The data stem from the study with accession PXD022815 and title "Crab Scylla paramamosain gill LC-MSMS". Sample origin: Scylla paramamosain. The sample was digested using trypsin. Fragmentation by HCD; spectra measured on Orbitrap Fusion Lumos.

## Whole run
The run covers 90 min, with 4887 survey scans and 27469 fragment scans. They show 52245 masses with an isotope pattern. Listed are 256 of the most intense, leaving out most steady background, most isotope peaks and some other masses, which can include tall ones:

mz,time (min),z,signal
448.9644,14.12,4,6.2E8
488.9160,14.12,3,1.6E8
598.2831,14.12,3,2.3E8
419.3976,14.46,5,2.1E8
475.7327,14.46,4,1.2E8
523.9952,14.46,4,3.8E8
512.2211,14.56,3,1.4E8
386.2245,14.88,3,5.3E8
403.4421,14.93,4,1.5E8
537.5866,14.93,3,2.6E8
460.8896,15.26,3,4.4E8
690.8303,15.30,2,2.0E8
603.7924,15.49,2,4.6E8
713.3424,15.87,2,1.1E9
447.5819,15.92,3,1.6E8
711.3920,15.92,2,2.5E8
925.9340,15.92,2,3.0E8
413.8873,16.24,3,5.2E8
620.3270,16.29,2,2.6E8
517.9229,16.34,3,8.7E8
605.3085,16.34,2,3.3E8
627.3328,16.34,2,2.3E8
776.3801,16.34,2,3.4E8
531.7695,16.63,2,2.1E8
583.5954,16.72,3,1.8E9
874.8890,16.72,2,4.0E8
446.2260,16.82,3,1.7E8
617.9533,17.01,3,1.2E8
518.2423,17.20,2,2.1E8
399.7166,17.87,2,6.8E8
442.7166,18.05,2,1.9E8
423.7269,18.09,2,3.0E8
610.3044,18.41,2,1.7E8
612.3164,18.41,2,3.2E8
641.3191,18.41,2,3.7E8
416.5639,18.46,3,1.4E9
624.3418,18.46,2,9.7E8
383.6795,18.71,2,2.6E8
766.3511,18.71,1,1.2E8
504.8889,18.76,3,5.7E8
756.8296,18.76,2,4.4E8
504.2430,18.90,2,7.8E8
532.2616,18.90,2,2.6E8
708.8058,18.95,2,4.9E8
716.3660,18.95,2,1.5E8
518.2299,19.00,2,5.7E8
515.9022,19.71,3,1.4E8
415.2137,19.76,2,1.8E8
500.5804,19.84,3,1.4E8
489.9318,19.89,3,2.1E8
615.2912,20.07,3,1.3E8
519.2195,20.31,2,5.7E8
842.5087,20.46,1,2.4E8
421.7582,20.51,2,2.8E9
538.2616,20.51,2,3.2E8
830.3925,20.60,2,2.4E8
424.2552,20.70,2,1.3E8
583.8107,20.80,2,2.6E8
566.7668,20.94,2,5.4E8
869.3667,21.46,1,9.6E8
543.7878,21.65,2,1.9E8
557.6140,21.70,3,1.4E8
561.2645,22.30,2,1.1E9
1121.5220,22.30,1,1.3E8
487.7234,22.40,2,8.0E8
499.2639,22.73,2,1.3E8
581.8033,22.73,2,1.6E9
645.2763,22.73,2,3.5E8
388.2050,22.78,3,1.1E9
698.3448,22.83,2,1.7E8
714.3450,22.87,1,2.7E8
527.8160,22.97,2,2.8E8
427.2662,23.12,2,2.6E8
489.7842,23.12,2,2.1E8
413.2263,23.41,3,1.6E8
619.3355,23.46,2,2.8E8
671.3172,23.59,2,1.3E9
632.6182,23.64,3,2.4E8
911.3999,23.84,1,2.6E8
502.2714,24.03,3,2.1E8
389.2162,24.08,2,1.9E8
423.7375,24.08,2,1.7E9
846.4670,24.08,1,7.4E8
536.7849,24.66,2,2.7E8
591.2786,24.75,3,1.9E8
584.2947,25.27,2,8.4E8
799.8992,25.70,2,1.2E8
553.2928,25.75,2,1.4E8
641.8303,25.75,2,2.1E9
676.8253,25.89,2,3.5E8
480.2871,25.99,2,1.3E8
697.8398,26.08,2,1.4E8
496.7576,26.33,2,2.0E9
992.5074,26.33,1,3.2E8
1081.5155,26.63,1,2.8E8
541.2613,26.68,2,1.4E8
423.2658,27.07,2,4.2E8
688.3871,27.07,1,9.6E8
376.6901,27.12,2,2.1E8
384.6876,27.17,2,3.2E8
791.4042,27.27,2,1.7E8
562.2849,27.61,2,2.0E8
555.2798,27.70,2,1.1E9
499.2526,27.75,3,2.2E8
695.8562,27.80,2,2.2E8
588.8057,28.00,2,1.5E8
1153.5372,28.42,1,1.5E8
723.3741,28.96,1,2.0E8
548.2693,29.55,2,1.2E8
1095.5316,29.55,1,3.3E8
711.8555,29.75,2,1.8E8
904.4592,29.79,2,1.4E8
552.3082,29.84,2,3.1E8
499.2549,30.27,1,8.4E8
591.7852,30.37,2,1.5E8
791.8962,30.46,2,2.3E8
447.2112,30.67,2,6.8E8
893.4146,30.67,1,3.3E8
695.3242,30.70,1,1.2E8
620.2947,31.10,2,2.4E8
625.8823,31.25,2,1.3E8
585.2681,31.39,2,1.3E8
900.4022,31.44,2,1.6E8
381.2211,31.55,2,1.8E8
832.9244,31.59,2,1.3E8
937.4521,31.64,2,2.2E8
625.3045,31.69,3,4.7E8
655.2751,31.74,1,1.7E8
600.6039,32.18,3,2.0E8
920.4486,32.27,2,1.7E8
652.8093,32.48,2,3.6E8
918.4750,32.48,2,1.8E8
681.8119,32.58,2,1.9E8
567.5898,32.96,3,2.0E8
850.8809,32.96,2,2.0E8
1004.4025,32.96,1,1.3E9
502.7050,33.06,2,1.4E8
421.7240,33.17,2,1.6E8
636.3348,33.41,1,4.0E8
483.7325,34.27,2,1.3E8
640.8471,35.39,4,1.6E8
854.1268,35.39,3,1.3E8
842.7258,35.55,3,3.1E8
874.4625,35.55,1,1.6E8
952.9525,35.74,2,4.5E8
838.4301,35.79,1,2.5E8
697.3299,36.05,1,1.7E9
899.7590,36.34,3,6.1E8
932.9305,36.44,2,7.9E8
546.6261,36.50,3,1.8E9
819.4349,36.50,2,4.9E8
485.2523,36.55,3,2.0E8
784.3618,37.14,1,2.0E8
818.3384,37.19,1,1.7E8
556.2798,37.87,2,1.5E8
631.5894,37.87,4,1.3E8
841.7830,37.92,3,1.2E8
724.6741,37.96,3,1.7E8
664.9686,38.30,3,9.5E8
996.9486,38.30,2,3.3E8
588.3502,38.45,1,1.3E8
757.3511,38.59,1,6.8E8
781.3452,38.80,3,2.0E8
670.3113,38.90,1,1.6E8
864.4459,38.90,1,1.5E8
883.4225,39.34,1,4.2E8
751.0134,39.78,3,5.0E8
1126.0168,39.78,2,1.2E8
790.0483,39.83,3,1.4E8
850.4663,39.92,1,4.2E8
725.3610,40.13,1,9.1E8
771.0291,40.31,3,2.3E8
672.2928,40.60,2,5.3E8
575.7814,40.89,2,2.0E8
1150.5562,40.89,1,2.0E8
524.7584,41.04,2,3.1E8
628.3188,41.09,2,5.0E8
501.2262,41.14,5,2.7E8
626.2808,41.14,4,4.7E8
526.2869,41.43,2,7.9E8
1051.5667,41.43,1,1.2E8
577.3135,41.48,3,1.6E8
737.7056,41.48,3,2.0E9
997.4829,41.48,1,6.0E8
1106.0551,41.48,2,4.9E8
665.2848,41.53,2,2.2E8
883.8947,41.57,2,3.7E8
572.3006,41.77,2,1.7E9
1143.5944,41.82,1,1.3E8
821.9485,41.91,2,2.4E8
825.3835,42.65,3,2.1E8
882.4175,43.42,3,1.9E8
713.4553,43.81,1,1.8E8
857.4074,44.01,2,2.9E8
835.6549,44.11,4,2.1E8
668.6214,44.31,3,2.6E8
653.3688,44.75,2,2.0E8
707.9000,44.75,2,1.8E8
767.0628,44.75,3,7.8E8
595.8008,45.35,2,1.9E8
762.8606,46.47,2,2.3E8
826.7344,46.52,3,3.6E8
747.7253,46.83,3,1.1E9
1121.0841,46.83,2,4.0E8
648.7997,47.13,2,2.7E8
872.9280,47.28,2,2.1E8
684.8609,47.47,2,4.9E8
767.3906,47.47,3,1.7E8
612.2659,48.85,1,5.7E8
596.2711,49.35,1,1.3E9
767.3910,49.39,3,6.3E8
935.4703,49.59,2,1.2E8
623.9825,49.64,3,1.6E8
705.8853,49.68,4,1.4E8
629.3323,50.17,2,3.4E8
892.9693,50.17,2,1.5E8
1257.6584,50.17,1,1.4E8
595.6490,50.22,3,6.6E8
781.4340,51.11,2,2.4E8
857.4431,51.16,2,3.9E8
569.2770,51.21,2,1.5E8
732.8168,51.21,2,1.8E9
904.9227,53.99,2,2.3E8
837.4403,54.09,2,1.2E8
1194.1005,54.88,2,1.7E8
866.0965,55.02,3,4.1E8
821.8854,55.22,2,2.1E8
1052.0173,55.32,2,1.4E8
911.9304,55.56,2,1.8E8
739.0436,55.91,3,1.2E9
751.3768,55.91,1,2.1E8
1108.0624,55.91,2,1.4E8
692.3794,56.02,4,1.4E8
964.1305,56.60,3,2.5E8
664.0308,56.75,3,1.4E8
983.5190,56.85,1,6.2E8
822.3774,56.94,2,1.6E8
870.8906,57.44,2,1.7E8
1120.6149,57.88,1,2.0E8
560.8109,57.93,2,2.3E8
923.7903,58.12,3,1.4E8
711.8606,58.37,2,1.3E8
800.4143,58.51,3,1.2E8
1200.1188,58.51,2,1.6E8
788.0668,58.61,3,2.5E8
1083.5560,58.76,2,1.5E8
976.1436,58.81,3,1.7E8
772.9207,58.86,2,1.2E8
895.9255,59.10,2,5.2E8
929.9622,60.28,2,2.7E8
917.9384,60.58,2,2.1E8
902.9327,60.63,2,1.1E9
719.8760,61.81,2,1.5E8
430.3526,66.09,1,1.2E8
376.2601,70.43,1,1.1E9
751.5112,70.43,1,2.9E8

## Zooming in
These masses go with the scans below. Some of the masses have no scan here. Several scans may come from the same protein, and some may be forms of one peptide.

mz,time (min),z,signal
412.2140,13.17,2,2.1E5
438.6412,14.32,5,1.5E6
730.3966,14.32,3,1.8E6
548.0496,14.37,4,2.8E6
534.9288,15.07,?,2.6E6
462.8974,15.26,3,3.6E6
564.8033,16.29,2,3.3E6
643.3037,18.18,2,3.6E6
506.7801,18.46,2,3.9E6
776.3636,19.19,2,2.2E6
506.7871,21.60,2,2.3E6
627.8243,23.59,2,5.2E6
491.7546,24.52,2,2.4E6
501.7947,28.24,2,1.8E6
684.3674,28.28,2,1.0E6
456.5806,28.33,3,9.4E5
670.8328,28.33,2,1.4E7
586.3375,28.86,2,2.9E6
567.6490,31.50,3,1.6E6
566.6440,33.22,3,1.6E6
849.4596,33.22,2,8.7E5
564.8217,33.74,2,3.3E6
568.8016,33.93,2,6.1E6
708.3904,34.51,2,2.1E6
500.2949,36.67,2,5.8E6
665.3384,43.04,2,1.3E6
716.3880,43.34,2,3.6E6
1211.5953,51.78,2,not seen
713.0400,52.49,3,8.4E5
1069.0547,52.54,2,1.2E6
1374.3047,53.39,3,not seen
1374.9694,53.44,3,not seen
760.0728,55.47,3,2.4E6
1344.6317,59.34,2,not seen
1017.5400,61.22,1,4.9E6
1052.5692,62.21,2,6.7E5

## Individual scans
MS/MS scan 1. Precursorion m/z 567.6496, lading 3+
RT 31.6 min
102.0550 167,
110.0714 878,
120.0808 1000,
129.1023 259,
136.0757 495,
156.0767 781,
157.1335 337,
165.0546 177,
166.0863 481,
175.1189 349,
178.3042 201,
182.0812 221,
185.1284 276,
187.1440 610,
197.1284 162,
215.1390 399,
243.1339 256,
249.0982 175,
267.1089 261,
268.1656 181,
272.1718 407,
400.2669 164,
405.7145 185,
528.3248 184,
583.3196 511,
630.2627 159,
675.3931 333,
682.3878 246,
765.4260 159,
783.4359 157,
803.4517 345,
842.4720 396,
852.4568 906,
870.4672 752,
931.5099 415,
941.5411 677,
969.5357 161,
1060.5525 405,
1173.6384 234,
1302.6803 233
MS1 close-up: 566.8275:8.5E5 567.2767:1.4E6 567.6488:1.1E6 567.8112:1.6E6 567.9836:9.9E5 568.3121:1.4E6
Annotation: 175.1189 y1+ +R | 272.1718 y2+ +P | 400.2669 y3+ +K | 528.3248 y4+ +Q | 675.3931 y5+ +F | 803.4517 y6+ +Q | 931.5099 y7+ +Q | 1060.5525 y8+ +E | 1302.6803 y10+ +EL | 185.1284 b2+ +LA | 268.1656 b3-H2O+ | 157.1335 a2+ | 102.0550 imm E | 120.0808 imm F
Peptide: LATIELEQQFQKPR (99%)
From: Collagen IV NC1 domain-containing protein (O3P69_006572, A0AAW0U336)

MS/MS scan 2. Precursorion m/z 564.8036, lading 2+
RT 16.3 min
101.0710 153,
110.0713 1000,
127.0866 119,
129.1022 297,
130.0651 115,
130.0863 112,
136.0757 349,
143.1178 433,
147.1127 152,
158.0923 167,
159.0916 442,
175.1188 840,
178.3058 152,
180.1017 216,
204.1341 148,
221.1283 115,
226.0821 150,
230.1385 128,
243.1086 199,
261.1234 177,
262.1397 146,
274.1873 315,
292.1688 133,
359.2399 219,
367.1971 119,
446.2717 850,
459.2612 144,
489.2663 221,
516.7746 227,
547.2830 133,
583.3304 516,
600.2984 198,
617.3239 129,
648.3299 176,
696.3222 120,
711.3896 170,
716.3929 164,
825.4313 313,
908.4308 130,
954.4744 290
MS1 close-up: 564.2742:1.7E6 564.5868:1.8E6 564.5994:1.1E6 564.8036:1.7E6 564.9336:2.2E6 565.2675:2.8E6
Annotation: 147.1127 y1+ +K | 262.1397 y2+ +D | 489.2663 y5+ +GGL | 617.3239 y6+ +Q | 716.3929 y7+ +V | 129.1022 y1-H2O+ | 130.0863 y1-NH3+ | 600.2984 y6-NH3+ | 143.1178 a2+ | 101.0710 imm Q
Peptide: GINQVQGGLDK (99%)
From: Trifunctional enzyme subunit alpha, mitochondrial (O3P69_019337, A0AAW0SVH0)

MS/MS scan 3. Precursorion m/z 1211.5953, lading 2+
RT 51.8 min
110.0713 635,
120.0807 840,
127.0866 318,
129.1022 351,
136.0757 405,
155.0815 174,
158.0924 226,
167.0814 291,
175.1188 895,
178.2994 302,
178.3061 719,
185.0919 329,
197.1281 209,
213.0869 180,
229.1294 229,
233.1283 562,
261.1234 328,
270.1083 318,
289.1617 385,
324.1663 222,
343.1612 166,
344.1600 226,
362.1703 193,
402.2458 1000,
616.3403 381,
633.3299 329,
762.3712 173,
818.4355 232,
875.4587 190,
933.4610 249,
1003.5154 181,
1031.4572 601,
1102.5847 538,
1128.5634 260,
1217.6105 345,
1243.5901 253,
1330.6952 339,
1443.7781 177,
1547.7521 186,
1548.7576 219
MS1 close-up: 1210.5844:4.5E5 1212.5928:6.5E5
Annotation: 175.1188 y1+ +R | 818.4355 y7+ | 933.4610 y8+ +D | 1547.7521 y14+ | 158.0924 y1-NH3+ | 1031.4572 y9-NH3+ | 197.1281 b2-H2O+ | 343.1612 int(DQV) | 120.0807 imm F | 1548.7576 y14+ 13C
Peptide: ITFPSVNDPISTTDDQVESTVR selected as M+1 (60%)
From: Sushi, von Willebrand factor type A, EGF and pentraxin domain-containing protein 1 (O3P69_007593, A0AAW0UWV9), if the peptide is right

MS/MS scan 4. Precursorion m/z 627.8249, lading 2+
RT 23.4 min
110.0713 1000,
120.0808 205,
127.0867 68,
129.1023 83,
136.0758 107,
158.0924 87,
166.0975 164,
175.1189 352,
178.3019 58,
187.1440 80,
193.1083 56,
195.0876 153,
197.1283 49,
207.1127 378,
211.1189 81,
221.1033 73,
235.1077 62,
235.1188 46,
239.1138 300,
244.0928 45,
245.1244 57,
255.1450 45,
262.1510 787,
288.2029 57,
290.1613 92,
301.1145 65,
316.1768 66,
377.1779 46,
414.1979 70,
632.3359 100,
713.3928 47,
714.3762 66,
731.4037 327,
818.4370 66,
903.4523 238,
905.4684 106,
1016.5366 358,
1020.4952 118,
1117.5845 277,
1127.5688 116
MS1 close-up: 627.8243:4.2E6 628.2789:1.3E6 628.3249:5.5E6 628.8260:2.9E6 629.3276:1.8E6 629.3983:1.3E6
Annotation: 175.1189 y1+ +R | 262.1510 y2+ +S | 377.1779 y3+ +D | 731.4037 y6+ +QLL | 903.4523 y8+ +GD | 1016.5366 y9+ +L | 1117.5845 y10+ +T | 239.1138 b2+ +HT | 158.0924 y1-NH3+ | 245.1244 y2-NH3+ | 713.3928 y6-H2O+ | 714.3762 y6-NH3+ | 221.1033 b2-H2O+ | 211.1189 a2+ | 244.0928 int(DQ) | 301.1145 int(GDQ) | 414.1979 int(LGDQ) | 110.0713 imm H
Peptide: HTLGDQLLDSR (99%)
From: Laminin subunit beta-1 (O3P69_007682, A0AAW0UY27)

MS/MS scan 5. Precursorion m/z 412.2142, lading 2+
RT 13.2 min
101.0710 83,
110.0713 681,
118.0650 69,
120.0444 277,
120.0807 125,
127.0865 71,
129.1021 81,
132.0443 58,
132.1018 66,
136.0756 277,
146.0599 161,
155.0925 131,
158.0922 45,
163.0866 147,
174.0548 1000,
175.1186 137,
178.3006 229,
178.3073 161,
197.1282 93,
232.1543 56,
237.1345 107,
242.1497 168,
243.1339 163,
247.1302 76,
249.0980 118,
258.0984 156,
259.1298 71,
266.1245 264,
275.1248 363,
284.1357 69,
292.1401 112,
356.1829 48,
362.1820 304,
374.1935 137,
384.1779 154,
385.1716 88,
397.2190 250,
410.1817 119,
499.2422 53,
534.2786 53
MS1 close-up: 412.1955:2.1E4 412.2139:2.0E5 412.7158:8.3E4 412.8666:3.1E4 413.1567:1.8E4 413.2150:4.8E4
Annotation: -
Peptide: unknown

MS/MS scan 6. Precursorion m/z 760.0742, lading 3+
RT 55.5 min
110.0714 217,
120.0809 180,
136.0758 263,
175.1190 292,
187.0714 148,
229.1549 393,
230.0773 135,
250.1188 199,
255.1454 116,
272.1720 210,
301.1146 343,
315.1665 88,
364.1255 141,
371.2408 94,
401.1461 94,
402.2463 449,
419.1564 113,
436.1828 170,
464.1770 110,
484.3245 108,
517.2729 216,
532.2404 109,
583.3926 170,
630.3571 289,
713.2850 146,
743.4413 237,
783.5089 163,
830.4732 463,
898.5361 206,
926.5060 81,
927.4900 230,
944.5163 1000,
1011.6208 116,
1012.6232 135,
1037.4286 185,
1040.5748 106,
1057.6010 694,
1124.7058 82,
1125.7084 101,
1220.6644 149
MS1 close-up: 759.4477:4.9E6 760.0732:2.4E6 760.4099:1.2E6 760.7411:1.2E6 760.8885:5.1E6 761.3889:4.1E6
Annotation: 175.1190 y1+ +R | 272.1720 y2+ +P | 371.2408 y3+ +V | 484.3245 y4+ +L | 583.3926 y5+ +V | 783.5089 y7+ +SI | 898.5361 y8+ +D | 1011.6208 y9+ +I | 1124.7058 y10+ +L | 713.2850 b7+ | 255.1454 y2-NH3+ | 926.5060 y18-NH3++ | 1037.4286 b11-H2O+ | 110.0714 imm H | 1012.6232 y9+ 13C | 1125.7084 y10+ 13C
Peptide: SNAHTDSPSASVLIDSIVLVPR (90%)
From: Laminin subunit beta-1 (O3P69_007682, A0AAW0UY27)
Probable co-eluting peptide: ADNYLNSLIDNIR, charge 2, m/z 760.89; its peaks: 187.0714 b2+ | 301.1146 b3+ | 402.2463 y3+ | 464.1770 b4+ | 517.2729 y4+ | 630.3571 y5+ | 743.4413 y6+ | 830.4732 y7+ | 944.5163 y8+ | 1057.6010 y9+ | 1220.6644 y10+

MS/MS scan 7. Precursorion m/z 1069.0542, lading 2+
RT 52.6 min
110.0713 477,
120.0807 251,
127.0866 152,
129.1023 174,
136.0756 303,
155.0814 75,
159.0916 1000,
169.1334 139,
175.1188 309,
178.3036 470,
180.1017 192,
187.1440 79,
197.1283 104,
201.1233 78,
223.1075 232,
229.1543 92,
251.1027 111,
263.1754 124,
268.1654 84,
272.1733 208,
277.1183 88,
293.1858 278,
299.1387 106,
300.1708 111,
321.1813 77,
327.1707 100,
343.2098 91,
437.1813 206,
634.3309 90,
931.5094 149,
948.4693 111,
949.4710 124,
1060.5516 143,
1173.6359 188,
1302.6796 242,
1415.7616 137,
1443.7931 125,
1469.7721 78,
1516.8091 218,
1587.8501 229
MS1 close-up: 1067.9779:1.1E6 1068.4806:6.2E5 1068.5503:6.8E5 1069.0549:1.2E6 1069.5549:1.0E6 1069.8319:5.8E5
Compared with scan 1, the neutral mass is about 436.17 Da heavier. Recurring here: scan 1's y1+, y2+, y7+, y8+ and y10+.
Annotation: 175.1188 y1+ +R | 272.1733 y2+ +P | 931.5094 y7+ | 1060.5516 y8+ +E | 1173.6359 y9+ +L | 1302.6796 y10+ +E | 1415.7616 y11+ +I | 1516.8091 y12+ +T | 1587.8501 y13+ +A | 251.1027 b2+ +SY | 437.1813 b3+ +W | 223.1075 a2+ | 300.1708 int(WL) | 120.0807 imm F | 136.0756 imm Y | 159.0916 imm W
Peptide: SYWLATIELEQQFQKPR (99%)
From: Collagen IV NC1 domain-containing protein (O3P69_006572, A0AAW0U336)

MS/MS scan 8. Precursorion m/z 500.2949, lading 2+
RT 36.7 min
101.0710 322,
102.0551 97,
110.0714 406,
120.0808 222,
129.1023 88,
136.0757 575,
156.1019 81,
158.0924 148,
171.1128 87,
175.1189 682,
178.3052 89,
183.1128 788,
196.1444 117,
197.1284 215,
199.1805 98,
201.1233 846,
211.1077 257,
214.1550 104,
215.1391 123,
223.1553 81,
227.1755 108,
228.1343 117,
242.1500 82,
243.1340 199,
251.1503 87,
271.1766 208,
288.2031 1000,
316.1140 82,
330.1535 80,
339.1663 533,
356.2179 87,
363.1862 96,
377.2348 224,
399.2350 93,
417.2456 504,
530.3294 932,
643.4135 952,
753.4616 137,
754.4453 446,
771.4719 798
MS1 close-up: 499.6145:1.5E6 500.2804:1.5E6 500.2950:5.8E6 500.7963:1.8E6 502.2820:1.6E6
Annotation: 175.1189 y1+ +R | 288.2031 y2+ +I | 417.2456 y3+ +E | 530.3294 y4+ +L | 643.4135 y5+ +L | 771.4719 y6+ +Q | 158.0924 y1-NH3+ | 271.1766 y2-NH3+ | 399.2350 y3-H2O+ | 753.4616 y6-H2O+ | 754.4453 y6-NH3+ | 377.2348 y6-H2O++ | 211.1077 b2-H2O+ | 339.1663 b3-H2O+ | 102.0551 a1+ | 201.1233 a2+ | 199.1805 int(LL-CO) | 214.1550 int(QL-CO) | 215.1391 int(LE-CO) | 227.1755 int(LL) | 228.1343 int(VQ) | 242.1500 int(QL) | 243.1340 int(LE) | 356.2179 int(LLE) | 101.0710 imm Q
Peptide: EVQLLEIR (99%)
From: Laminin subunit beta-1 (O3P69_007682, A0AAW0UY27)

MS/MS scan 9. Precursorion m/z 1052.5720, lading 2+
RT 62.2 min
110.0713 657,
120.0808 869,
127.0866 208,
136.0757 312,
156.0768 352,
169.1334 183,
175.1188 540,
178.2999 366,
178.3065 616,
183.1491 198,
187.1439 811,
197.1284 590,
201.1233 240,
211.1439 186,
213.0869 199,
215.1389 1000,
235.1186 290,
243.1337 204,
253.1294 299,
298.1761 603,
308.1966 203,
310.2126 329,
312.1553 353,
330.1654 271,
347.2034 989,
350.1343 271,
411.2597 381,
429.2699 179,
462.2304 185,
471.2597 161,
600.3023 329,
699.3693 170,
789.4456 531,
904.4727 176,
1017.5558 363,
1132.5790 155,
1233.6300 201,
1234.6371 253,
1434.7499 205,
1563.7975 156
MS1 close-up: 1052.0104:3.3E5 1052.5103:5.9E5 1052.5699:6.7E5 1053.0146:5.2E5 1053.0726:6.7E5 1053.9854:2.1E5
Annotation: 175.1188 y1+ +R | 347.2034 y3+ +AT | 462.2304 y4+ +D | 789.4456 y7+ +TII | 904.4727 y8+ +D | 1017.5558 y9+ +I | 1132.5790 y10+ +D | 1233.6300 y11+ +T | 215.1389 b2+ +IT | 429.2699 b4+ +LT | 197.1284 b2-H2O+ | 310.2126 b3-H2O+ | 411.2597 b4-H2O+ | 187.1439 a2+ | 201.1233 int(SL) | 243.1337 int(IE) | 312.1553 int(IES-H2O) | 330.1654 int(IES) | 1234.6371 y11+ 13C
Peptide: ITLTIESLTDIDTIIDATR (99%)
From: Laminin subunit beta-1 (O3P69_007682, A0AAW0UY27)

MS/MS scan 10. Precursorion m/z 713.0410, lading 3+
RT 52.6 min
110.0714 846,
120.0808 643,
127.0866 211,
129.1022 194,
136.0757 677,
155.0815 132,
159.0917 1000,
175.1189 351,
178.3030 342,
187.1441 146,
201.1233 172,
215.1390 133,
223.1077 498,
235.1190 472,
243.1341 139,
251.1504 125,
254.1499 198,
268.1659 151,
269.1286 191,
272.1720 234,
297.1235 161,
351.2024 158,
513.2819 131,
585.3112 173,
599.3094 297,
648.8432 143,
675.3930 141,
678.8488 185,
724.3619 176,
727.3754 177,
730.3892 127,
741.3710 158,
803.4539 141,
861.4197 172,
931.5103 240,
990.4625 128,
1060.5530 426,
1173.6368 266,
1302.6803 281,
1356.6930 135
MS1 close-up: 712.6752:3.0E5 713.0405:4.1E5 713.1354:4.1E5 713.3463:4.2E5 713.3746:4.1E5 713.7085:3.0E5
The same neutral mass as scan 7, in a different charge state and at about the same time. The peaks in common include scan 7's y1+, y2+, y7+, y8+, y9+ and y10+.
Annotation: 175.1189 y1+ +R | 272.1720 y2+ +P | 675.3930 y5+ +FQK | 803.4539 y6+ +Q | 931.5103 y7+ +Q | 1060.5530 y8+ +E | 1173.6368 y9+ +L | 1302.6803 y10+ +E | 223.1077 a2+ | 187.1441 int(TI-CO) | 215.1390 int(TI) | 243.1341 int(IE) | 120.0808 imm F | 136.0757 imm Y | 159.0917 imm W
Peptide: SYWLATIELEQQFQKPR (99%)
From: Collagen IV NC1 domain-containing protein (O3P69_006572, A0AAW0U336)

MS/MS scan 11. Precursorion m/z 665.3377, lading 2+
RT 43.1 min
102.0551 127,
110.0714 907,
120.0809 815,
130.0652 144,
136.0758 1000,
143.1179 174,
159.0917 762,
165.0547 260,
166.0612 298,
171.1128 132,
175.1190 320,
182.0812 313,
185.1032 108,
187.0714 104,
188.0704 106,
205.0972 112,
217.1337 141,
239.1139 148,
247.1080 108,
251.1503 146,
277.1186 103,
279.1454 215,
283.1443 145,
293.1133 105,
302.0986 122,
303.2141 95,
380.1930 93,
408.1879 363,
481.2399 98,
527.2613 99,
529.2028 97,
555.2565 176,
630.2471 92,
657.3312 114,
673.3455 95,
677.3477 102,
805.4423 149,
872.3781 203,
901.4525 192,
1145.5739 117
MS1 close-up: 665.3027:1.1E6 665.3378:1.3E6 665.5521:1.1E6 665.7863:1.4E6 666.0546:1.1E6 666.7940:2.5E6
Annotation: 175.1190 y1+ +R | 657.3312 y6+ | 901.4525 y8+ +PF | 1145.5739 y10+ +PF | 185.1032 b1+ +(fo)-R | 673.3455 b5+ | 120.0809 imm F
Peptide: (fo)-RPFPFPNVGDR (40%)
From: Collagen IV NC1 domain-containing protein (O3P69_006572, A0AAW0U336), if the peptide is right

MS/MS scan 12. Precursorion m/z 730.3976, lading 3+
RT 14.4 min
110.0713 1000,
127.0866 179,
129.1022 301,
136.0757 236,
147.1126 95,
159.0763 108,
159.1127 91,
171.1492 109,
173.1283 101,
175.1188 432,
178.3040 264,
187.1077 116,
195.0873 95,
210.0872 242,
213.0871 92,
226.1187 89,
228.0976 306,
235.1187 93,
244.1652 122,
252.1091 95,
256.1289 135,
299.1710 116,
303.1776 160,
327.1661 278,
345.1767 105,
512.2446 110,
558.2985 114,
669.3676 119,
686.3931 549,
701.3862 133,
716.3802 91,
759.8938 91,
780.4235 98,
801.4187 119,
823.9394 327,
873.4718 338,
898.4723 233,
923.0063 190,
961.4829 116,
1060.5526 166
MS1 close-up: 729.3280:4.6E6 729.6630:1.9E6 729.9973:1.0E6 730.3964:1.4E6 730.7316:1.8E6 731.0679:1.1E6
Annotation: 147.1126 y1+ +K | 244.1652 y2+ +P | 686.3931 y6+ | 801.4187 y7+ +N(deam) | 898.4723 y8+ +P | 701.3862 y12++ | 780.4235 y14++ +GT | 823.9394 y15++ +S | 873.4718 y16++ +V | 923.0063 y17++ +V | 159.0763 b2+ +AS | 345.1767 b4+ +SV | 129.1022 y1-H2O+ | 228.0976 b3-H2O+ | 327.1661 b4-H2O+ | 159.1127 int(SV-CO) | 187.1077 int(SV) | 213.0871 int(PN(deam)) | 256.1289 int(GTP) | 716.3802 int(PIHRPN(deam)) | 110.0713 imm H
Peptide: ASSVVVSGTPIHRPN(deam)GQTRPK (98%)
From: Fumarylacetoacetase (O3P69_006193, A0AAW0U9E2)

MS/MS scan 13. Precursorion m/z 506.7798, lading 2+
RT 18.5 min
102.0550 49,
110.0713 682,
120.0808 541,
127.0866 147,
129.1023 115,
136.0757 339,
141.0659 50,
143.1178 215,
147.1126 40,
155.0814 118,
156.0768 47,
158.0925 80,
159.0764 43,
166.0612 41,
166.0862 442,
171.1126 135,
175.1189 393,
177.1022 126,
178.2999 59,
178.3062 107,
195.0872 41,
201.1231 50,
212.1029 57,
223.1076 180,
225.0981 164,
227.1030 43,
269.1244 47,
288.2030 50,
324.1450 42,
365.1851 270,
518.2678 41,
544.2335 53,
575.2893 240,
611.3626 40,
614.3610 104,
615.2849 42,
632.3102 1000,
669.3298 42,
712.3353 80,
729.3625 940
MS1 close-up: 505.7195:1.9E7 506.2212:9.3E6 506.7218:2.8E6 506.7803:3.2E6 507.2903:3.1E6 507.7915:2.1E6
Annotation: 175.1189 y1+ +R | 518.2678 y5+ | 575.2893 y6+ +G | 632.3102 y7+ +G | 729.3625 y8+ +P | 365.1851 y8++ | 171.1126 b2+ +GL | 158.0925 y1-NH3+ | 615.2849 y7-NH3+ | 712.3353 y8-NH3+ | 143.1178 a2+ | 127.0866 int(PG-CO) | 141.0659 int(GT-H2O) | 155.0814 int(PG) | 159.0764 int(GT) | 212.1029 int(PGG) | 269.1244 int(PGGG)
Peptide: GLLPGGGGTQR (99%)
From: Trifunctional enzyme subunit alpha, mitochondrial (O3P69_019337, A0AAW0SVH0)

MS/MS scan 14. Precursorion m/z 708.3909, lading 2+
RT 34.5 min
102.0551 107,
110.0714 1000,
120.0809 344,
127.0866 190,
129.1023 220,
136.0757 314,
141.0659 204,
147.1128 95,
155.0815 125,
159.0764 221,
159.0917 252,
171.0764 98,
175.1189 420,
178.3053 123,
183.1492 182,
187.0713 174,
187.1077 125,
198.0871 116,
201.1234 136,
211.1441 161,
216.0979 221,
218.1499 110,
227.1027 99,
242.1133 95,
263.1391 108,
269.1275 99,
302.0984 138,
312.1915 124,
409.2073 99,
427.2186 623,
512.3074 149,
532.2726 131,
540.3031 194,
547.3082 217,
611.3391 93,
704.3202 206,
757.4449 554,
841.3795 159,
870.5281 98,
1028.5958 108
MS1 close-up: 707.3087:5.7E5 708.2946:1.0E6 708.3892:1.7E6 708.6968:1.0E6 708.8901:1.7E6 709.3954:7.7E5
Annotation: 147.1128 y1+ +K | 218.1499 y2+ +A | 547.3082 y5+ +TDI | 757.4449 y7+ +PI | 870.5281 y8+ +L | 1028.5958 y10+ +SA | 129.1023 y1-H2O+ | 201.1234 y2-NH3+ | 155.0815 b2-H2O+ | 269.1275 b3-H2O+
Peptide: ATNTSALPITDIAK (90%)
From: Trifunctional enzyme subunit alpha, mitochondrial (O3P69_019337, A0AAW0SVH0)

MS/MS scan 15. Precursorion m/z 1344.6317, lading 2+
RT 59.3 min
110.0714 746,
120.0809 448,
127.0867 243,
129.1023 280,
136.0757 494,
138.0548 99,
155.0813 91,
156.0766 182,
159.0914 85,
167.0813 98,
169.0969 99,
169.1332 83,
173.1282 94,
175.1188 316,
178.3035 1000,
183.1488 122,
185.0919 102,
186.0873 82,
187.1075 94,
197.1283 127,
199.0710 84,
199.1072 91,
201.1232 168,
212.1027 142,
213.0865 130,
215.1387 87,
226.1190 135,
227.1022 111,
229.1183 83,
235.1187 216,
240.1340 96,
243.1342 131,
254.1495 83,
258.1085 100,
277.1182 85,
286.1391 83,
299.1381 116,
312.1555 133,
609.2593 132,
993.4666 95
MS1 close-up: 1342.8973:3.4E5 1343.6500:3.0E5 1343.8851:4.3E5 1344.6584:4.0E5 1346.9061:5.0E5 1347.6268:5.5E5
Annotation: -
Peptide: not identified

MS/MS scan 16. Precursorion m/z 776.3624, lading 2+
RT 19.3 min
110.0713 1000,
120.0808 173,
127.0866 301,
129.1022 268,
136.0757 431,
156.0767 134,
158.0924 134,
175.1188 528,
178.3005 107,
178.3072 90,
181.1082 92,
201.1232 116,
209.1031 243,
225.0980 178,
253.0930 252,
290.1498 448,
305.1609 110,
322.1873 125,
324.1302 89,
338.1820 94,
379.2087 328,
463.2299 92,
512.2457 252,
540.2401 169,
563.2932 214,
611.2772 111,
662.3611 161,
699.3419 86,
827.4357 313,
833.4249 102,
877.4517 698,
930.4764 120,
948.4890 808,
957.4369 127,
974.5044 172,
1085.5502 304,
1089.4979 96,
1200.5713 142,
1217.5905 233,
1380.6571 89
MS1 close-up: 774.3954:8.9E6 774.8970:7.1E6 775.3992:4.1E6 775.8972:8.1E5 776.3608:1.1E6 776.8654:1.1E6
Annotation: 175.1188 y1+ +R | 322.1873 y2+ +F | 540.2401 b5+ | 611.2772 b6+ +A | 158.0924 y1-NH3+ | 305.1609 y2-NH3+ | 563.2932 y5-CH4SO+ | 662.3611 y6-CH4SO+ | 877.4517 y8-CH4SO+ | 948.4890 y9-CH4SO+ | 1085.5502 y10-CH4SO+ | 1200.5713 y11-CH4SO+ | 512.2457 a5+ | 324.1302 int(DHA) | 110.0713 imm H | 120.0808 imm F
Peptide: SSLDHATNVGTM(ox)FR (70%)
From: Fumarylacetoacetase (O3P69_006193, A0AAW0U9E2), if the peptide is right

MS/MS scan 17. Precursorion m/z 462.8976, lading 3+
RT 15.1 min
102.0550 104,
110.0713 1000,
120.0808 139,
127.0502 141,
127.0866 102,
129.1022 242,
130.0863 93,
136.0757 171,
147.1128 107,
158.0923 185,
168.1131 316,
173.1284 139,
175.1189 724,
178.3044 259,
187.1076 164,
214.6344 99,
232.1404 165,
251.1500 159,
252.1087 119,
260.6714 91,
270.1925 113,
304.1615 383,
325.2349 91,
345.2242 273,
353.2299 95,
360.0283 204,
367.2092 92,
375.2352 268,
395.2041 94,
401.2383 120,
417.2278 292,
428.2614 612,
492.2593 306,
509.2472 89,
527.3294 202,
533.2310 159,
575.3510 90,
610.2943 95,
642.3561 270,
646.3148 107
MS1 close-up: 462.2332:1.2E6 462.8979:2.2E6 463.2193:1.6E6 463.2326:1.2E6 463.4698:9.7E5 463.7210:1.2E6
Annotation: -
Peptide: no confident match

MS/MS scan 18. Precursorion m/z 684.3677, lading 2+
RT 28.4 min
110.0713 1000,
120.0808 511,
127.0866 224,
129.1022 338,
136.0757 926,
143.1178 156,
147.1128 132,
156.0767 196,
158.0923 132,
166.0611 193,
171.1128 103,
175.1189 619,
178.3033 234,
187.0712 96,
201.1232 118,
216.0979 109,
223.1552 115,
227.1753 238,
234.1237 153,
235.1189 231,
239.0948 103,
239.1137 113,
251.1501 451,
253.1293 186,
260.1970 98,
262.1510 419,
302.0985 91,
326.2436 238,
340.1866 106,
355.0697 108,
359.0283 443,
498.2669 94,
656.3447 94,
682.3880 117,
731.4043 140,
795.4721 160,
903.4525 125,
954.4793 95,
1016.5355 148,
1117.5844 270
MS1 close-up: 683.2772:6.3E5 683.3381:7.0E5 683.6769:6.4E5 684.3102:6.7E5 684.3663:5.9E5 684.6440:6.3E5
Relative to scan 4, the neutral mass is about 113.09 Da heavier. Shared peaks include that scan's y1+, y2+, y6+, y8+, y9+ and y10+.
Annotation: 175.1189 y1+ +R | 262.1510 y2+ +S | 731.4043 y6+ | 903.4525 y8+ +GD | 1016.5355 y9+ +L | 1117.5844 y10+ +T | 251.1501 b2+ +LH | 158.0923 y1-NH3+ | 223.1552 a2+ | 110.0713 imm H
Peptide: LHTLGDQLLDSR (99%)
From: Laminin subunit beta-1 (O3P69_007682, A0AAW0UY27)

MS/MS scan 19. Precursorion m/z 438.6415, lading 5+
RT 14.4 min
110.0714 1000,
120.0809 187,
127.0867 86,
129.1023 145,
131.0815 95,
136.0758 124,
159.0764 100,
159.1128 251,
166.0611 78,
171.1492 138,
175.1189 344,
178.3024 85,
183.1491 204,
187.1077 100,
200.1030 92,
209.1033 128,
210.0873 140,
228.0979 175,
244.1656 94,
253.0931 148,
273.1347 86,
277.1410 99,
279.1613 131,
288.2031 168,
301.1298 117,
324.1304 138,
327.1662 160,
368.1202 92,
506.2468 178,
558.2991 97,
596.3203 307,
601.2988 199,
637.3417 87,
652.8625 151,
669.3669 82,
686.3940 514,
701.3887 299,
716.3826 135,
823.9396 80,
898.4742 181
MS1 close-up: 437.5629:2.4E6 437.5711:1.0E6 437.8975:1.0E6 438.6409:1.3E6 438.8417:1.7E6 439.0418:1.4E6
The same neutral mass as scan 12, at another charge and at about the same time. The peaks in common include scan 12's b2+, y2+, y6+, y8+, y12++ and y15++.
Annotation: 244.1656 y2+ +PK | 686.3940 y6+ | 898.4742 y8+ +PN(deam) | 596.3203 y10++ +HR | 652.8625 y11++ +I | 701.3887 y12++ +P | 823.9396 y15++ +SGT | 159.0764 b2+ +AS | 129.1023 y1-H2O+ | 228.0979 b3-H2O+ | 327.1662 b4-H2O+ | 131.0815 a2+ | 159.1128 int(SV-CO) | 187.1077 int(SV) | 506.2468 int(HRPN(deam)) | 716.3826 int(PIHRPN(deam)) | 110.0714 imm H
Peptide: ASSVVVSGTPIHRPN(deam)GQTRPK (90%)
From: Fumarylacetoacetase (O3P69_006193, A0AAW0U9E2)

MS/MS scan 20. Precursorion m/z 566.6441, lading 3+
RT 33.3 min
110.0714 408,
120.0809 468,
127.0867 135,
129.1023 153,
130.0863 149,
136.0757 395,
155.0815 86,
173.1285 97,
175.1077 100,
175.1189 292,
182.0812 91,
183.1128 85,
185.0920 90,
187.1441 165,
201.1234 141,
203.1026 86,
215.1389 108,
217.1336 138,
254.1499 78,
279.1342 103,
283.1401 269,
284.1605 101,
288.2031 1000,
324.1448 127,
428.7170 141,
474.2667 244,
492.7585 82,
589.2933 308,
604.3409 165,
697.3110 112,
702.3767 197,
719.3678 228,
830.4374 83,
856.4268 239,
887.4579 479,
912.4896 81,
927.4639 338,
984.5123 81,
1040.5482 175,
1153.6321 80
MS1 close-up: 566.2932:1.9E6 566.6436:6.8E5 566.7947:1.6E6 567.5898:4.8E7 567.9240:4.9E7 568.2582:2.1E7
Annotation: 175.1189 y1+ +R | 288.2031 y2+ +L | 604.3409 y5+ +QST | 719.3678 y6+ +D | 856.4268 y7+ +H | 428.7170 y7++ | 927.4639 y8+ +A | 1040.5482 y9+ +L | 1153.6321 y10+ +L | 203.1026 b2+ +TT | 185.0920 b2-H2O+ | 175.1077 a2+ | 187.1441 int(TI-CO) | 215.1389 int(TI) | 110.0714 imm H
Peptide: TTIQTLLAHDQSTLR (99%)
From: Fumarylacetoacetase (O3P69_006193, A0AAW0U9E2)

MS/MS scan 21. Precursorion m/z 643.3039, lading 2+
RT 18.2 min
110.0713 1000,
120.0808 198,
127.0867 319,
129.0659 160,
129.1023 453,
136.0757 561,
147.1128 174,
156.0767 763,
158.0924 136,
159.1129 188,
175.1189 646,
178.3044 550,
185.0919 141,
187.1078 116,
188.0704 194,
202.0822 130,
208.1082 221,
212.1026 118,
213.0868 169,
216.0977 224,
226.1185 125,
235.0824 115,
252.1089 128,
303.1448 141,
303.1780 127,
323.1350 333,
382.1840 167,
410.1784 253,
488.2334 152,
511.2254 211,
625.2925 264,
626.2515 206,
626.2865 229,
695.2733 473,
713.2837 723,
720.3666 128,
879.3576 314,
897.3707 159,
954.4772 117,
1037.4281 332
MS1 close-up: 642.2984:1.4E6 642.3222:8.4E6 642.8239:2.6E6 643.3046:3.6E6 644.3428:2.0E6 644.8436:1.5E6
Annotation: 202.0822 b2+ +SN | 410.1784 b4+ +AH | 511.2254 b5+ +T | 626.2515 b6+ +D | 713.2837 b7+ +S | 897.3707 b9+ +PS | 695.2733 b7-H2O+ | 879.3576 b9-H2O+ | 1037.4281 b11-H2O+ | 382.1840 a4+ | 110.0713 imm H
Peptide: SNAHTDSPSASVL (99%)
From: Laminin subunit beta-1 (O3P69_007682, A0AAW0UY27)

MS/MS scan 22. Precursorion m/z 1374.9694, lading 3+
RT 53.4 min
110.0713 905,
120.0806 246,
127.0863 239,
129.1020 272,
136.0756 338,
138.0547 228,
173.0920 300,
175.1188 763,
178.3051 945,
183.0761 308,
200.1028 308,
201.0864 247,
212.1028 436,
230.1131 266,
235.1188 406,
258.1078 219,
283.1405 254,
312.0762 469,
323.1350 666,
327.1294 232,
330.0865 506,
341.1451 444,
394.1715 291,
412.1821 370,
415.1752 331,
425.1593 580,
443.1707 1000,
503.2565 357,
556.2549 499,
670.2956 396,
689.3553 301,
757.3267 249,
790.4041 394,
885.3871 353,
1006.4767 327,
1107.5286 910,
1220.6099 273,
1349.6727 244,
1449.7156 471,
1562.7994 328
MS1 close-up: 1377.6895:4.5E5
Annotation: 175.1188 y1+ +R | 503.2565 y4+ +AQE | 689.3553 y6+ +SV | 790.4041 y7+ +T | 1006.4767 y9+ +SE | 1107.5286 y10+ +T | 1220.6099 y11+ +I | 1449.7156 y13+ +TQ | 1562.7994 y14+ +L | 201.0864 b2+ +EA | 258.1078 b3+ +G | 183.0761 b2-H2O+ | 341.1451 b4-H2O+ | 412.1821 b5-H2O+ | 173.0920 a2+ | 230.1131 a3+ | 200.1028 int(AQ) | 110.0713 imm H
Peptide: EAGTAQSGAETAIM(ox)DASDDIGATQNHLTQITSETSVAQER selected as M+2 (90%)
From: Laminin subunit beta-1 (O3P69_007682, A0AAW0UY27)

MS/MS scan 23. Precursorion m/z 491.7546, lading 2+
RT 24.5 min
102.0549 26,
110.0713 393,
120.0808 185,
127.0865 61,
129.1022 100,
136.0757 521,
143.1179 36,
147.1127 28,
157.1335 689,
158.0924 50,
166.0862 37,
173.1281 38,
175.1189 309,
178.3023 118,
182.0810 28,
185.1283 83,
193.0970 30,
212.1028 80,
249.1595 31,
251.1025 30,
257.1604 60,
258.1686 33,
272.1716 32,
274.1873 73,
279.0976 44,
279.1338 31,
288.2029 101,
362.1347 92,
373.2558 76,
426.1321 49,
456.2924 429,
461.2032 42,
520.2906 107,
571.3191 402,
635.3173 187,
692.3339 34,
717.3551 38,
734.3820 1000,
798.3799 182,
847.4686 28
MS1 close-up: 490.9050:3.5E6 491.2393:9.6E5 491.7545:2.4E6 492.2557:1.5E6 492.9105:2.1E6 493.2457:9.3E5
Annotation: 175.1189 y1+ +R | 274.1873 y2+ +V | 373.2558 y3+ +V | 520.2906 y4+ +M(ox) | 635.3173 y5+ +D | 798.3799 y6+ +Y | 185.1283 b2+ +AI | 158.0924 y1-NH3+ | 257.1604 y2-NH3+ | 456.2924 y4-CH4SO+ | 571.3191 y5-CH4SO+ | 734.3820 y6-CH4SO+ | 847.4686 y7-CH4SO+ | 157.1335 a2+ | 362.1347 int(DM(ox)V) | 426.1321 int(YDM(ox)) | 461.2032 int(DM(ox)VV) | 136.0757 imm Y
Peptide: AIYDM(ox)VVR (99%)
From: Laminin subunit beta-1 (O3P69_007682, A0AAW0UY27)

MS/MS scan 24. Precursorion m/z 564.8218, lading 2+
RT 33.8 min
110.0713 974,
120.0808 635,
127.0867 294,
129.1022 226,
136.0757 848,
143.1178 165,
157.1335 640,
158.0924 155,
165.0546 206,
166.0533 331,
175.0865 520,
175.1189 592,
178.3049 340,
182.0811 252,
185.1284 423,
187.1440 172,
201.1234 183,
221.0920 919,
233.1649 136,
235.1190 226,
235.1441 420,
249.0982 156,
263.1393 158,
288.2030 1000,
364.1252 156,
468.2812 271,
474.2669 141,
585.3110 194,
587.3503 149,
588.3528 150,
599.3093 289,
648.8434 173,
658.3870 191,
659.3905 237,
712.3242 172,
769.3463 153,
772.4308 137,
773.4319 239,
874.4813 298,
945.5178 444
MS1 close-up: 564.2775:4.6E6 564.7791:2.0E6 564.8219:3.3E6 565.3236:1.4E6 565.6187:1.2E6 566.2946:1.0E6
Annotation: 175.1189 y1+ +R | 288.2030 y2+ +L | 474.2669 y4+ +AD | 587.3503 y5+ +L | 658.3870 y6+ +A | 772.4308 y7+ +N | 185.1284 b2+ +AL | 158.0924 y1-NH3+ | 157.1335 a2+
Peptide: ALATNALADLR (99%)
From: Laminin subunit beta-1 (O3P69_007682, A0AAW0UY27)

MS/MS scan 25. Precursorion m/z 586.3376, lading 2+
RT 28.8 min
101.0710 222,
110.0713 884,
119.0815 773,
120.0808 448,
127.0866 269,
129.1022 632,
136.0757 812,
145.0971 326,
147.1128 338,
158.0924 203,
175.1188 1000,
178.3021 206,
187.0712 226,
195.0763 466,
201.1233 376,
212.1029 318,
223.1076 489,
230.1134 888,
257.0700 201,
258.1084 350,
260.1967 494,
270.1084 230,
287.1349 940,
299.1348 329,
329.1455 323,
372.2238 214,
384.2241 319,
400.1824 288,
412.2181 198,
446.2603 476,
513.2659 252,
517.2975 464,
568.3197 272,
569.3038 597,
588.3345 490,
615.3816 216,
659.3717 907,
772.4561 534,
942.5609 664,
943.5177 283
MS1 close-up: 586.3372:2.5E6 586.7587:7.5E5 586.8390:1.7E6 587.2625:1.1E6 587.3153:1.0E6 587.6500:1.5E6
Annotation: 147.1128 y1+ +K | 260.1967 y2+ +I | 446.2603 y4+ +GE | 517.2975 y5+ +A | 588.3345 y6+ +A | 659.3717 y7+ +A | 772.4561 y8+ +I | 942.5609 y10+ +GL | 230.1134 b2+ +TQ | 287.1349 b3+ +G | 129.1022 y1-H2O+ | 212.1029 b2-H2O+ | 270.1084 b3-NH3+ | 258.1084 int(AGE) | 329.1455 int(AAGE) | 101.0710 imm Q
Peptide: TQGLIAAAGEIK (99%)
From: Laminin subunit beta-1 (O3P69_007682, A0AAW0UY27)

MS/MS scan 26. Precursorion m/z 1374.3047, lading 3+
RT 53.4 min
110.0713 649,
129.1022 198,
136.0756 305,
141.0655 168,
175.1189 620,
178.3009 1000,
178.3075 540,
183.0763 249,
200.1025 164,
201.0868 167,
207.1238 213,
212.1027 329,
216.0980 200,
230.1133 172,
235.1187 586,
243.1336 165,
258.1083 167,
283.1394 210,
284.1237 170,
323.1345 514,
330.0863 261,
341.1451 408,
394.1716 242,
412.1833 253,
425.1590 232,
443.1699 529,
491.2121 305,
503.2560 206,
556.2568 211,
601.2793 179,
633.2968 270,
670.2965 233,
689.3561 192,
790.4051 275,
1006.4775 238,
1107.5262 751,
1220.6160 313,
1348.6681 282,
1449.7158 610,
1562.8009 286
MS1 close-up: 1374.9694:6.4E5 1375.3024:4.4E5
Annotation: 175.1189 y1+ +R | 503.2560 y4+ +AQE | 689.3561 y6+ +SV | 790.4051 y7+ +T | 1006.4775 y9+ +SE | 1107.5262 y10+ +T | 1220.6160 y11+ +I | 1348.6681 y12+ +Q | 1449.7158 y13+ +T | 1562.8009 y14+ +L | 201.0868 b2+ +EA | 258.1083 b3+ +G | 183.0763 b2-H2O+ | 341.1451 b4-H2O+ | 412.1833 b5-H2O+ | 230.1133 a3+ | 200.1025 int(AQ) | 216.0980 int(QS) | 110.0713 imm H
Peptide: EAGTAQSGAETAIM(ox)DASDDIGATQNHLTQITSETSVAQER (90%)
From: Laminin subunit beta-1 (O3P69_007682, A0AAW0UY27)

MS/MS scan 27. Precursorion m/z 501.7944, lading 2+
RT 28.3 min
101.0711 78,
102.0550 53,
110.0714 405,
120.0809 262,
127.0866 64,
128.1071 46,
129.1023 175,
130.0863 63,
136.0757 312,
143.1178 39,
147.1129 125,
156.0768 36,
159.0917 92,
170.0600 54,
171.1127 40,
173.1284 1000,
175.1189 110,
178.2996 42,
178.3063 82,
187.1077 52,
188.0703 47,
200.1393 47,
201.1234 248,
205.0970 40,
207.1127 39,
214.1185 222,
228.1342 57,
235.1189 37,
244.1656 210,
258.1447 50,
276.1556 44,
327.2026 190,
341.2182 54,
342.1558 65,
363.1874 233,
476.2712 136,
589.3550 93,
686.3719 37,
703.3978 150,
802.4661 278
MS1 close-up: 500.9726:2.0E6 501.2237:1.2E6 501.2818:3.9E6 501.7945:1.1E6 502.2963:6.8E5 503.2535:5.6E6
Annotation: 147.1129 y1+ +K | 276.1556 y2+ +E | 363.1874 y3+ +S | 476.2712 y4+ +L | 589.3550 y5+ +L | 703.3978 y6+ +N | 802.4661 y7+ +V | 201.1234 b2+ +TV | 129.1023 y1-H2O+ | 130.0863 y1-NH3+ | 258.1447 y2-H2O+ | 686.3719 y6-NH3+ | 173.1284 a2+ | 200.1393 int(NL-CO) | 214.1185 int(VN) | 228.1342 int(NL) | 327.2026 int(VNL) | 341.2182 int(NLL) | 102.0550 imm E
Peptide: TVVNLLSEK (99%)
From: Laminin subunit beta-1 (O3P69_007682, A0AAW0UY27)

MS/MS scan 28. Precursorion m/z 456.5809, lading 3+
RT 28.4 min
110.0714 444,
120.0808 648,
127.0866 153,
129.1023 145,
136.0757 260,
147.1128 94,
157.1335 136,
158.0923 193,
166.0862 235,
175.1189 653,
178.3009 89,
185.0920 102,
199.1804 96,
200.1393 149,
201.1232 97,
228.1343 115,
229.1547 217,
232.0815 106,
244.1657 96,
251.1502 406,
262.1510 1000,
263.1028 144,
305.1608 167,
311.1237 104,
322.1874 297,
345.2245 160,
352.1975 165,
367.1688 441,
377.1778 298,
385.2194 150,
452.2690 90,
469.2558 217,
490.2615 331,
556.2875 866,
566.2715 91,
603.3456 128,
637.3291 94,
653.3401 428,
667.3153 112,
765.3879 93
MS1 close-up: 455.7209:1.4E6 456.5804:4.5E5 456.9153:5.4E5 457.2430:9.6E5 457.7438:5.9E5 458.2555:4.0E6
Same neutral mass as scan 18, at another charge and at about the same time. The peaks in common include scan 18's b2+, y1+ and y2+.
Annotation: 175.1189 y1+ +R | 262.1510 y2+ +S | 377.1778 y3+ +D | 490.2615 y4+ +L | 603.3456 y5+ +L | 251.1502 b2+ +LH | 352.1975 b3+ +T | 637.3291 b6+ +LGD | 765.3879 b7+ +Q | 158.0923 y1-NH3+ | 110.0714 imm H
Peptide: LHTLGDQLLDSR (99%)
From: Laminin subunit beta-1 (O3P69_007682, A0AAW0UY27)

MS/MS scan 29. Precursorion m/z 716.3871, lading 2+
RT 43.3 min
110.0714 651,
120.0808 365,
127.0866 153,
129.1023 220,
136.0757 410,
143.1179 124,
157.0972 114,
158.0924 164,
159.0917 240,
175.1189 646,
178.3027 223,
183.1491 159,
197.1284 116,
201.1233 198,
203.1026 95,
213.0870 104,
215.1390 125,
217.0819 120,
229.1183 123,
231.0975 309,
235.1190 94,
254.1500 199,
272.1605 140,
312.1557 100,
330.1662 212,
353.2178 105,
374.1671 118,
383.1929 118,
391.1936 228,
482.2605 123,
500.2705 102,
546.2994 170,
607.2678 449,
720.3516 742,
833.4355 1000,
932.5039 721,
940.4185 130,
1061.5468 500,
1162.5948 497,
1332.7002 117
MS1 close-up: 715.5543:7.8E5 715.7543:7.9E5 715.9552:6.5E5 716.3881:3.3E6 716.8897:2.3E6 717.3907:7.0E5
Annotation: 175.1189 y1+ +R | 391.1936 y3+ +SE | 607.2678 y5+ +SE | 720.3516 y6+ +I | 833.4355 y7+ +I | 932.5039 y8+ +V | 1061.5468 y9+ +E | 1162.5948 y10+ +T | 1332.7002 y12+ +GL | 157.0972 b2+ +VG | 500.2705 b5+ +LTE | 158.0924 y1-NH3+ | 374.1671 y3-NH3+ | 353.2178 b4-H2O+ | 482.2605 b5-H2O+ | 129.1023 a2+ | 197.1284 int(LT-H2O) | 201.1233 int(IS) | 203.1026 int(TE-CO) | 213.0870 int(TE-H2O) | 215.1390 int(LT) | 217.0819 int(SE) | 229.1183 int(EV) | 231.0975 int(TE) | 254.1500 int(GLT-H2O) | 272.1605 int(GLT) | 312.1557 int(TEV-H2O) | 330.1662 int(TEV)
Peptide: VGLTEVIISESER (99%)
From: Laminin subunit beta-1 (O3P69_007682, A0AAW0UY27)

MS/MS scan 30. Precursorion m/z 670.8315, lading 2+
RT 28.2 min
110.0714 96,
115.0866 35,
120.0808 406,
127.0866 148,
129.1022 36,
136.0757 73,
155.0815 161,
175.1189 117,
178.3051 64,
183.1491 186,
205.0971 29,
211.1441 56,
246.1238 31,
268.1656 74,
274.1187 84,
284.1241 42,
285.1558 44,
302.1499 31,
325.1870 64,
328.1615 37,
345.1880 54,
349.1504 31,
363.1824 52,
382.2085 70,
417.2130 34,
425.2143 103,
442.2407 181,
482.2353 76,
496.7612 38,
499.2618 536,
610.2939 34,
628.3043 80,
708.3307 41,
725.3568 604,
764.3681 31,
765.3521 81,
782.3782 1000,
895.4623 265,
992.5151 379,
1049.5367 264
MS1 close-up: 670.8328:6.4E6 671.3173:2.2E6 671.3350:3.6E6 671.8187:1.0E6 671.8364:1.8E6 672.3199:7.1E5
Annotation: -
Peptide: unassigned

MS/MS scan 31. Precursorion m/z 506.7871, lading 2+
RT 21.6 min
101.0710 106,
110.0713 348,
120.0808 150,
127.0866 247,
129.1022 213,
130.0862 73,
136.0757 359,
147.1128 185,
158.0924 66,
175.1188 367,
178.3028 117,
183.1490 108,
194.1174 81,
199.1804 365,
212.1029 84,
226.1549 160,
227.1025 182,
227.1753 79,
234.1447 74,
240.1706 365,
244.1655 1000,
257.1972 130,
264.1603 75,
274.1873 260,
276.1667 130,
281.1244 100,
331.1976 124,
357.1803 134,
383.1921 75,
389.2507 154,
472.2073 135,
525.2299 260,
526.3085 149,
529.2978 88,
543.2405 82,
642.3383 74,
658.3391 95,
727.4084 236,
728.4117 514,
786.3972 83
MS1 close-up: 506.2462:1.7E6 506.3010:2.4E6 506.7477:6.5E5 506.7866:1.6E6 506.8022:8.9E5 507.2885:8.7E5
Annotation: 147.1128 y1+ +K | 244.1655 y2+ +P | 529.2978 y5+ +GLD | 658.3391 y6+ +E | 786.3972 y7+ +Q | 227.1753 b2+ +LL | 129.1022 y1-H2O+ | 130.0862 y1-NH3+ | 226.1549 y2-H2O+ | 199.1804 a2+ | 383.1921 int(GLDP) | 101.0710 imm Q
Peptide: LLQEGLDPK (99%)
From: Trifunctional enzyme subunit alpha, mitochondrial (O3P69_019337, A0AAW0SVH0)

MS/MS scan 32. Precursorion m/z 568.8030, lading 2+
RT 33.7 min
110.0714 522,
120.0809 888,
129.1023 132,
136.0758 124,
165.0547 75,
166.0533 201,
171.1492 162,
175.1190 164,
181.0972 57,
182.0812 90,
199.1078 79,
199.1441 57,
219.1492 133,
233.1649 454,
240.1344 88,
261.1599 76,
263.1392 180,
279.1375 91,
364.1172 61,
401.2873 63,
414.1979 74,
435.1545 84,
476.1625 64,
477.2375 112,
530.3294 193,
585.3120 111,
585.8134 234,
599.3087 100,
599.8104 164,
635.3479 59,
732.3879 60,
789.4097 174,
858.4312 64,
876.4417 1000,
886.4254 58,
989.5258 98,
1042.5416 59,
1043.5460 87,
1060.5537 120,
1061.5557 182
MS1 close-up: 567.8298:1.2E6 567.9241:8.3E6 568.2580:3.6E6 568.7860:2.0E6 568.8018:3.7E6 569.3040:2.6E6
Annotation: 175.1190 y1+ +R | 401.2873 y3+ +IL | 530.3294 y4+ +E | 732.3879 y6+ +SD | 789.4097 y7+ +G | 876.4417 y8+ +S | 989.5258 y9+ +L | 261.1599 b2+ +FL | 858.4312 y8-H2O+ | 233.1649 a2+ | 120.0809 imm F
Peptide: FLSGSDEILR (99%)
From: Profilin (D2DSN5)

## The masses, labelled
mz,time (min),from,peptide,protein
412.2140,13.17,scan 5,unknown,-
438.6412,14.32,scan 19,ASSVVVSGTPIHRPN(deam)GQTRPK,Fumarylacetoacetase (A0AAW0U9E2)
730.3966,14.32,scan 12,ASSVVVSGTPIHRPN(deam)GQTRPK,Fumarylacetoacetase (A0AAW0U9E2)
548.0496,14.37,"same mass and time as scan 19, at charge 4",ASSVVVSGTPIHRPN(deam)GQTRPK,Fumarylacetoacetase (A0AAW0U9E2)
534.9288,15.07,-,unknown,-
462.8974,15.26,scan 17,unknown,-
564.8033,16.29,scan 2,GINQVQGGLDK,"Trifunctional enzyme subunit alpha, mitochondrial (A0AAW0SVH0)"
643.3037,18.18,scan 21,SNAHTDSPSASVL,Laminin subunit beta-1 (A0AAW0UY27)
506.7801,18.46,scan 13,GLLPGGGGTQR,"Trifunctional enzyme subunit alpha, mitochondrial (A0AAW0SVH0)"
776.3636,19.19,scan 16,SSLDHATNVGTM(ox)FR (uncertain),"Fumarylacetoacetase (A0AAW0U9E2), if the peptide is right"
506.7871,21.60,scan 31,LLQEGLDPK,"Trifunctional enzyme subunit alpha, mitochondrial (A0AAW0SVH0)"
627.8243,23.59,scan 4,HTLGDQLLDSR,Laminin subunit beta-1 (A0AAW0UY27)
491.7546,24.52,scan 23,AIYDM(ox)VVR,Laminin subunit beta-1 (A0AAW0UY27)
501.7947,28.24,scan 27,TVVNLLSEK,Laminin subunit beta-1 (A0AAW0UY27)
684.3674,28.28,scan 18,LHTLGDQLLDSR,Laminin subunit beta-1 (A0AAW0UY27)
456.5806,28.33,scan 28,LHTLGDQLLDSR,Laminin subunit beta-1 (A0AAW0UY27)
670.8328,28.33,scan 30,unknown,-
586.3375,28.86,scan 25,TQGLIAAAGEIK,Laminin subunit beta-1 (A0AAW0UY27)
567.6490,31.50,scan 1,LATIELEQQFQKPR,Collagen IV NC1 domain-containing protein (A0AAW0U336)
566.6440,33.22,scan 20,TTIQTLLAHDQSTLR,Fumarylacetoacetase (A0AAW0U9E2)
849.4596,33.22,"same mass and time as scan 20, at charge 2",TTIQTLLAHDQSTLR,Fumarylacetoacetase (A0AAW0U9E2)
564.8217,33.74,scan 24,ALATNALADLR,Laminin subunit beta-1 (A0AAW0UY27)
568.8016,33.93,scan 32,FLSGSDEILR,Profilin (D2DSN5)
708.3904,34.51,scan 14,ATNTSALPITDIAK,"Trifunctional enzyme subunit alpha, mitochondrial (A0AAW0SVH0)"
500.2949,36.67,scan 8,EVQLLEIR,Laminin subunit beta-1 (A0AAW0UY27)
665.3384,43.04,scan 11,(fo)-RPFPFPNVGDR (only a guess),"Collagen IV NC1 domain-containing protein (A0AAW0U336), if the peptide is right"
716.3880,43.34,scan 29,VGLTEVIISESER,Laminin subunit beta-1 (A0AAW0UY27)
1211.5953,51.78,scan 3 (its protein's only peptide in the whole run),ITFPSVNDPISTTDDQVESTVR selected as M+1 (uncertain),"Sushi, von Willebrand factor type A, EGF and pentraxin domain-containing protein 1 (A0AAW0UWV9), if the peptide is right (rests on one peptide)"
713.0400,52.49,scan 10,SYWLATIELEQQFQKPR,Collagen IV NC1 domain-containing protein (A0AAW0U336)
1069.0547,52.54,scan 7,SYWLATIELEQQFQKPR,Collagen IV NC1 domain-containing protein (A0AAW0U336)
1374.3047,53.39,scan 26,EAGTAQSGAETAIM(ox)DASDDIGATQNHLTQITSETSVAQER,Laminin subunit beta-1 (A0AAW0UY27)
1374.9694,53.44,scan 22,EAGTAQSGAETAIM(ox)DASDDIGATQNHLTQITSETSVAQER selected as M+2,Laminin subunit beta-1 (A0AAW0UY27)
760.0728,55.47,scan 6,SNAHTDSPSASVLIDSIVLVPR,Laminin subunit beta-1 (A0AAW0UY27)
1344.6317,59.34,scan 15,unknown,-
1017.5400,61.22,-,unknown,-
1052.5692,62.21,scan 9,ITLTIESLTDIDTIIDATR,Laminin subunit beta-1 (A0AAW0UY27)

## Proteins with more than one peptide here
- Scans 1, 7 and 10: 2 peptides of Collagen IV NC1 domain-containing protein (O3P69_006572, A0AAW0U336). These scans cover residues 102-118 of its 191 residues. Scan 11 may belong here too.
- Scans 2, 13, 14 and 31: 4 peptides of Trifunctional enzyme subunit alpha, mitochondrial (O3P69_019337, A0AAW0SVH0). These scans cover residues 173-183, 397-407, 470-483 and 558-566 of its 761 residues.
- Scans 4, 6, 8, 9, 18, 21, 22, 23, 24, 25, 26, 27, 28 and 29: 12 peptides of Laminin subunit beta-1 (O3P69_007682, A0AAW0UY27). These scans cover residues 577-588, 598-605, 1055-1076, 1565-1576, 1648-1658, 1704-1716, 1907-1925, 1961-2000, 2007-2014 and 2059-2067 of its 2149 residues.
- Scans 12, 19 and 20: 2 peptides of Fumarylacetoacetase (O3P69_006193, A0AAW0U9E2). These scans cover residues 84-98 and 164-184 of its 420 residues. Scan 16 may belong here too.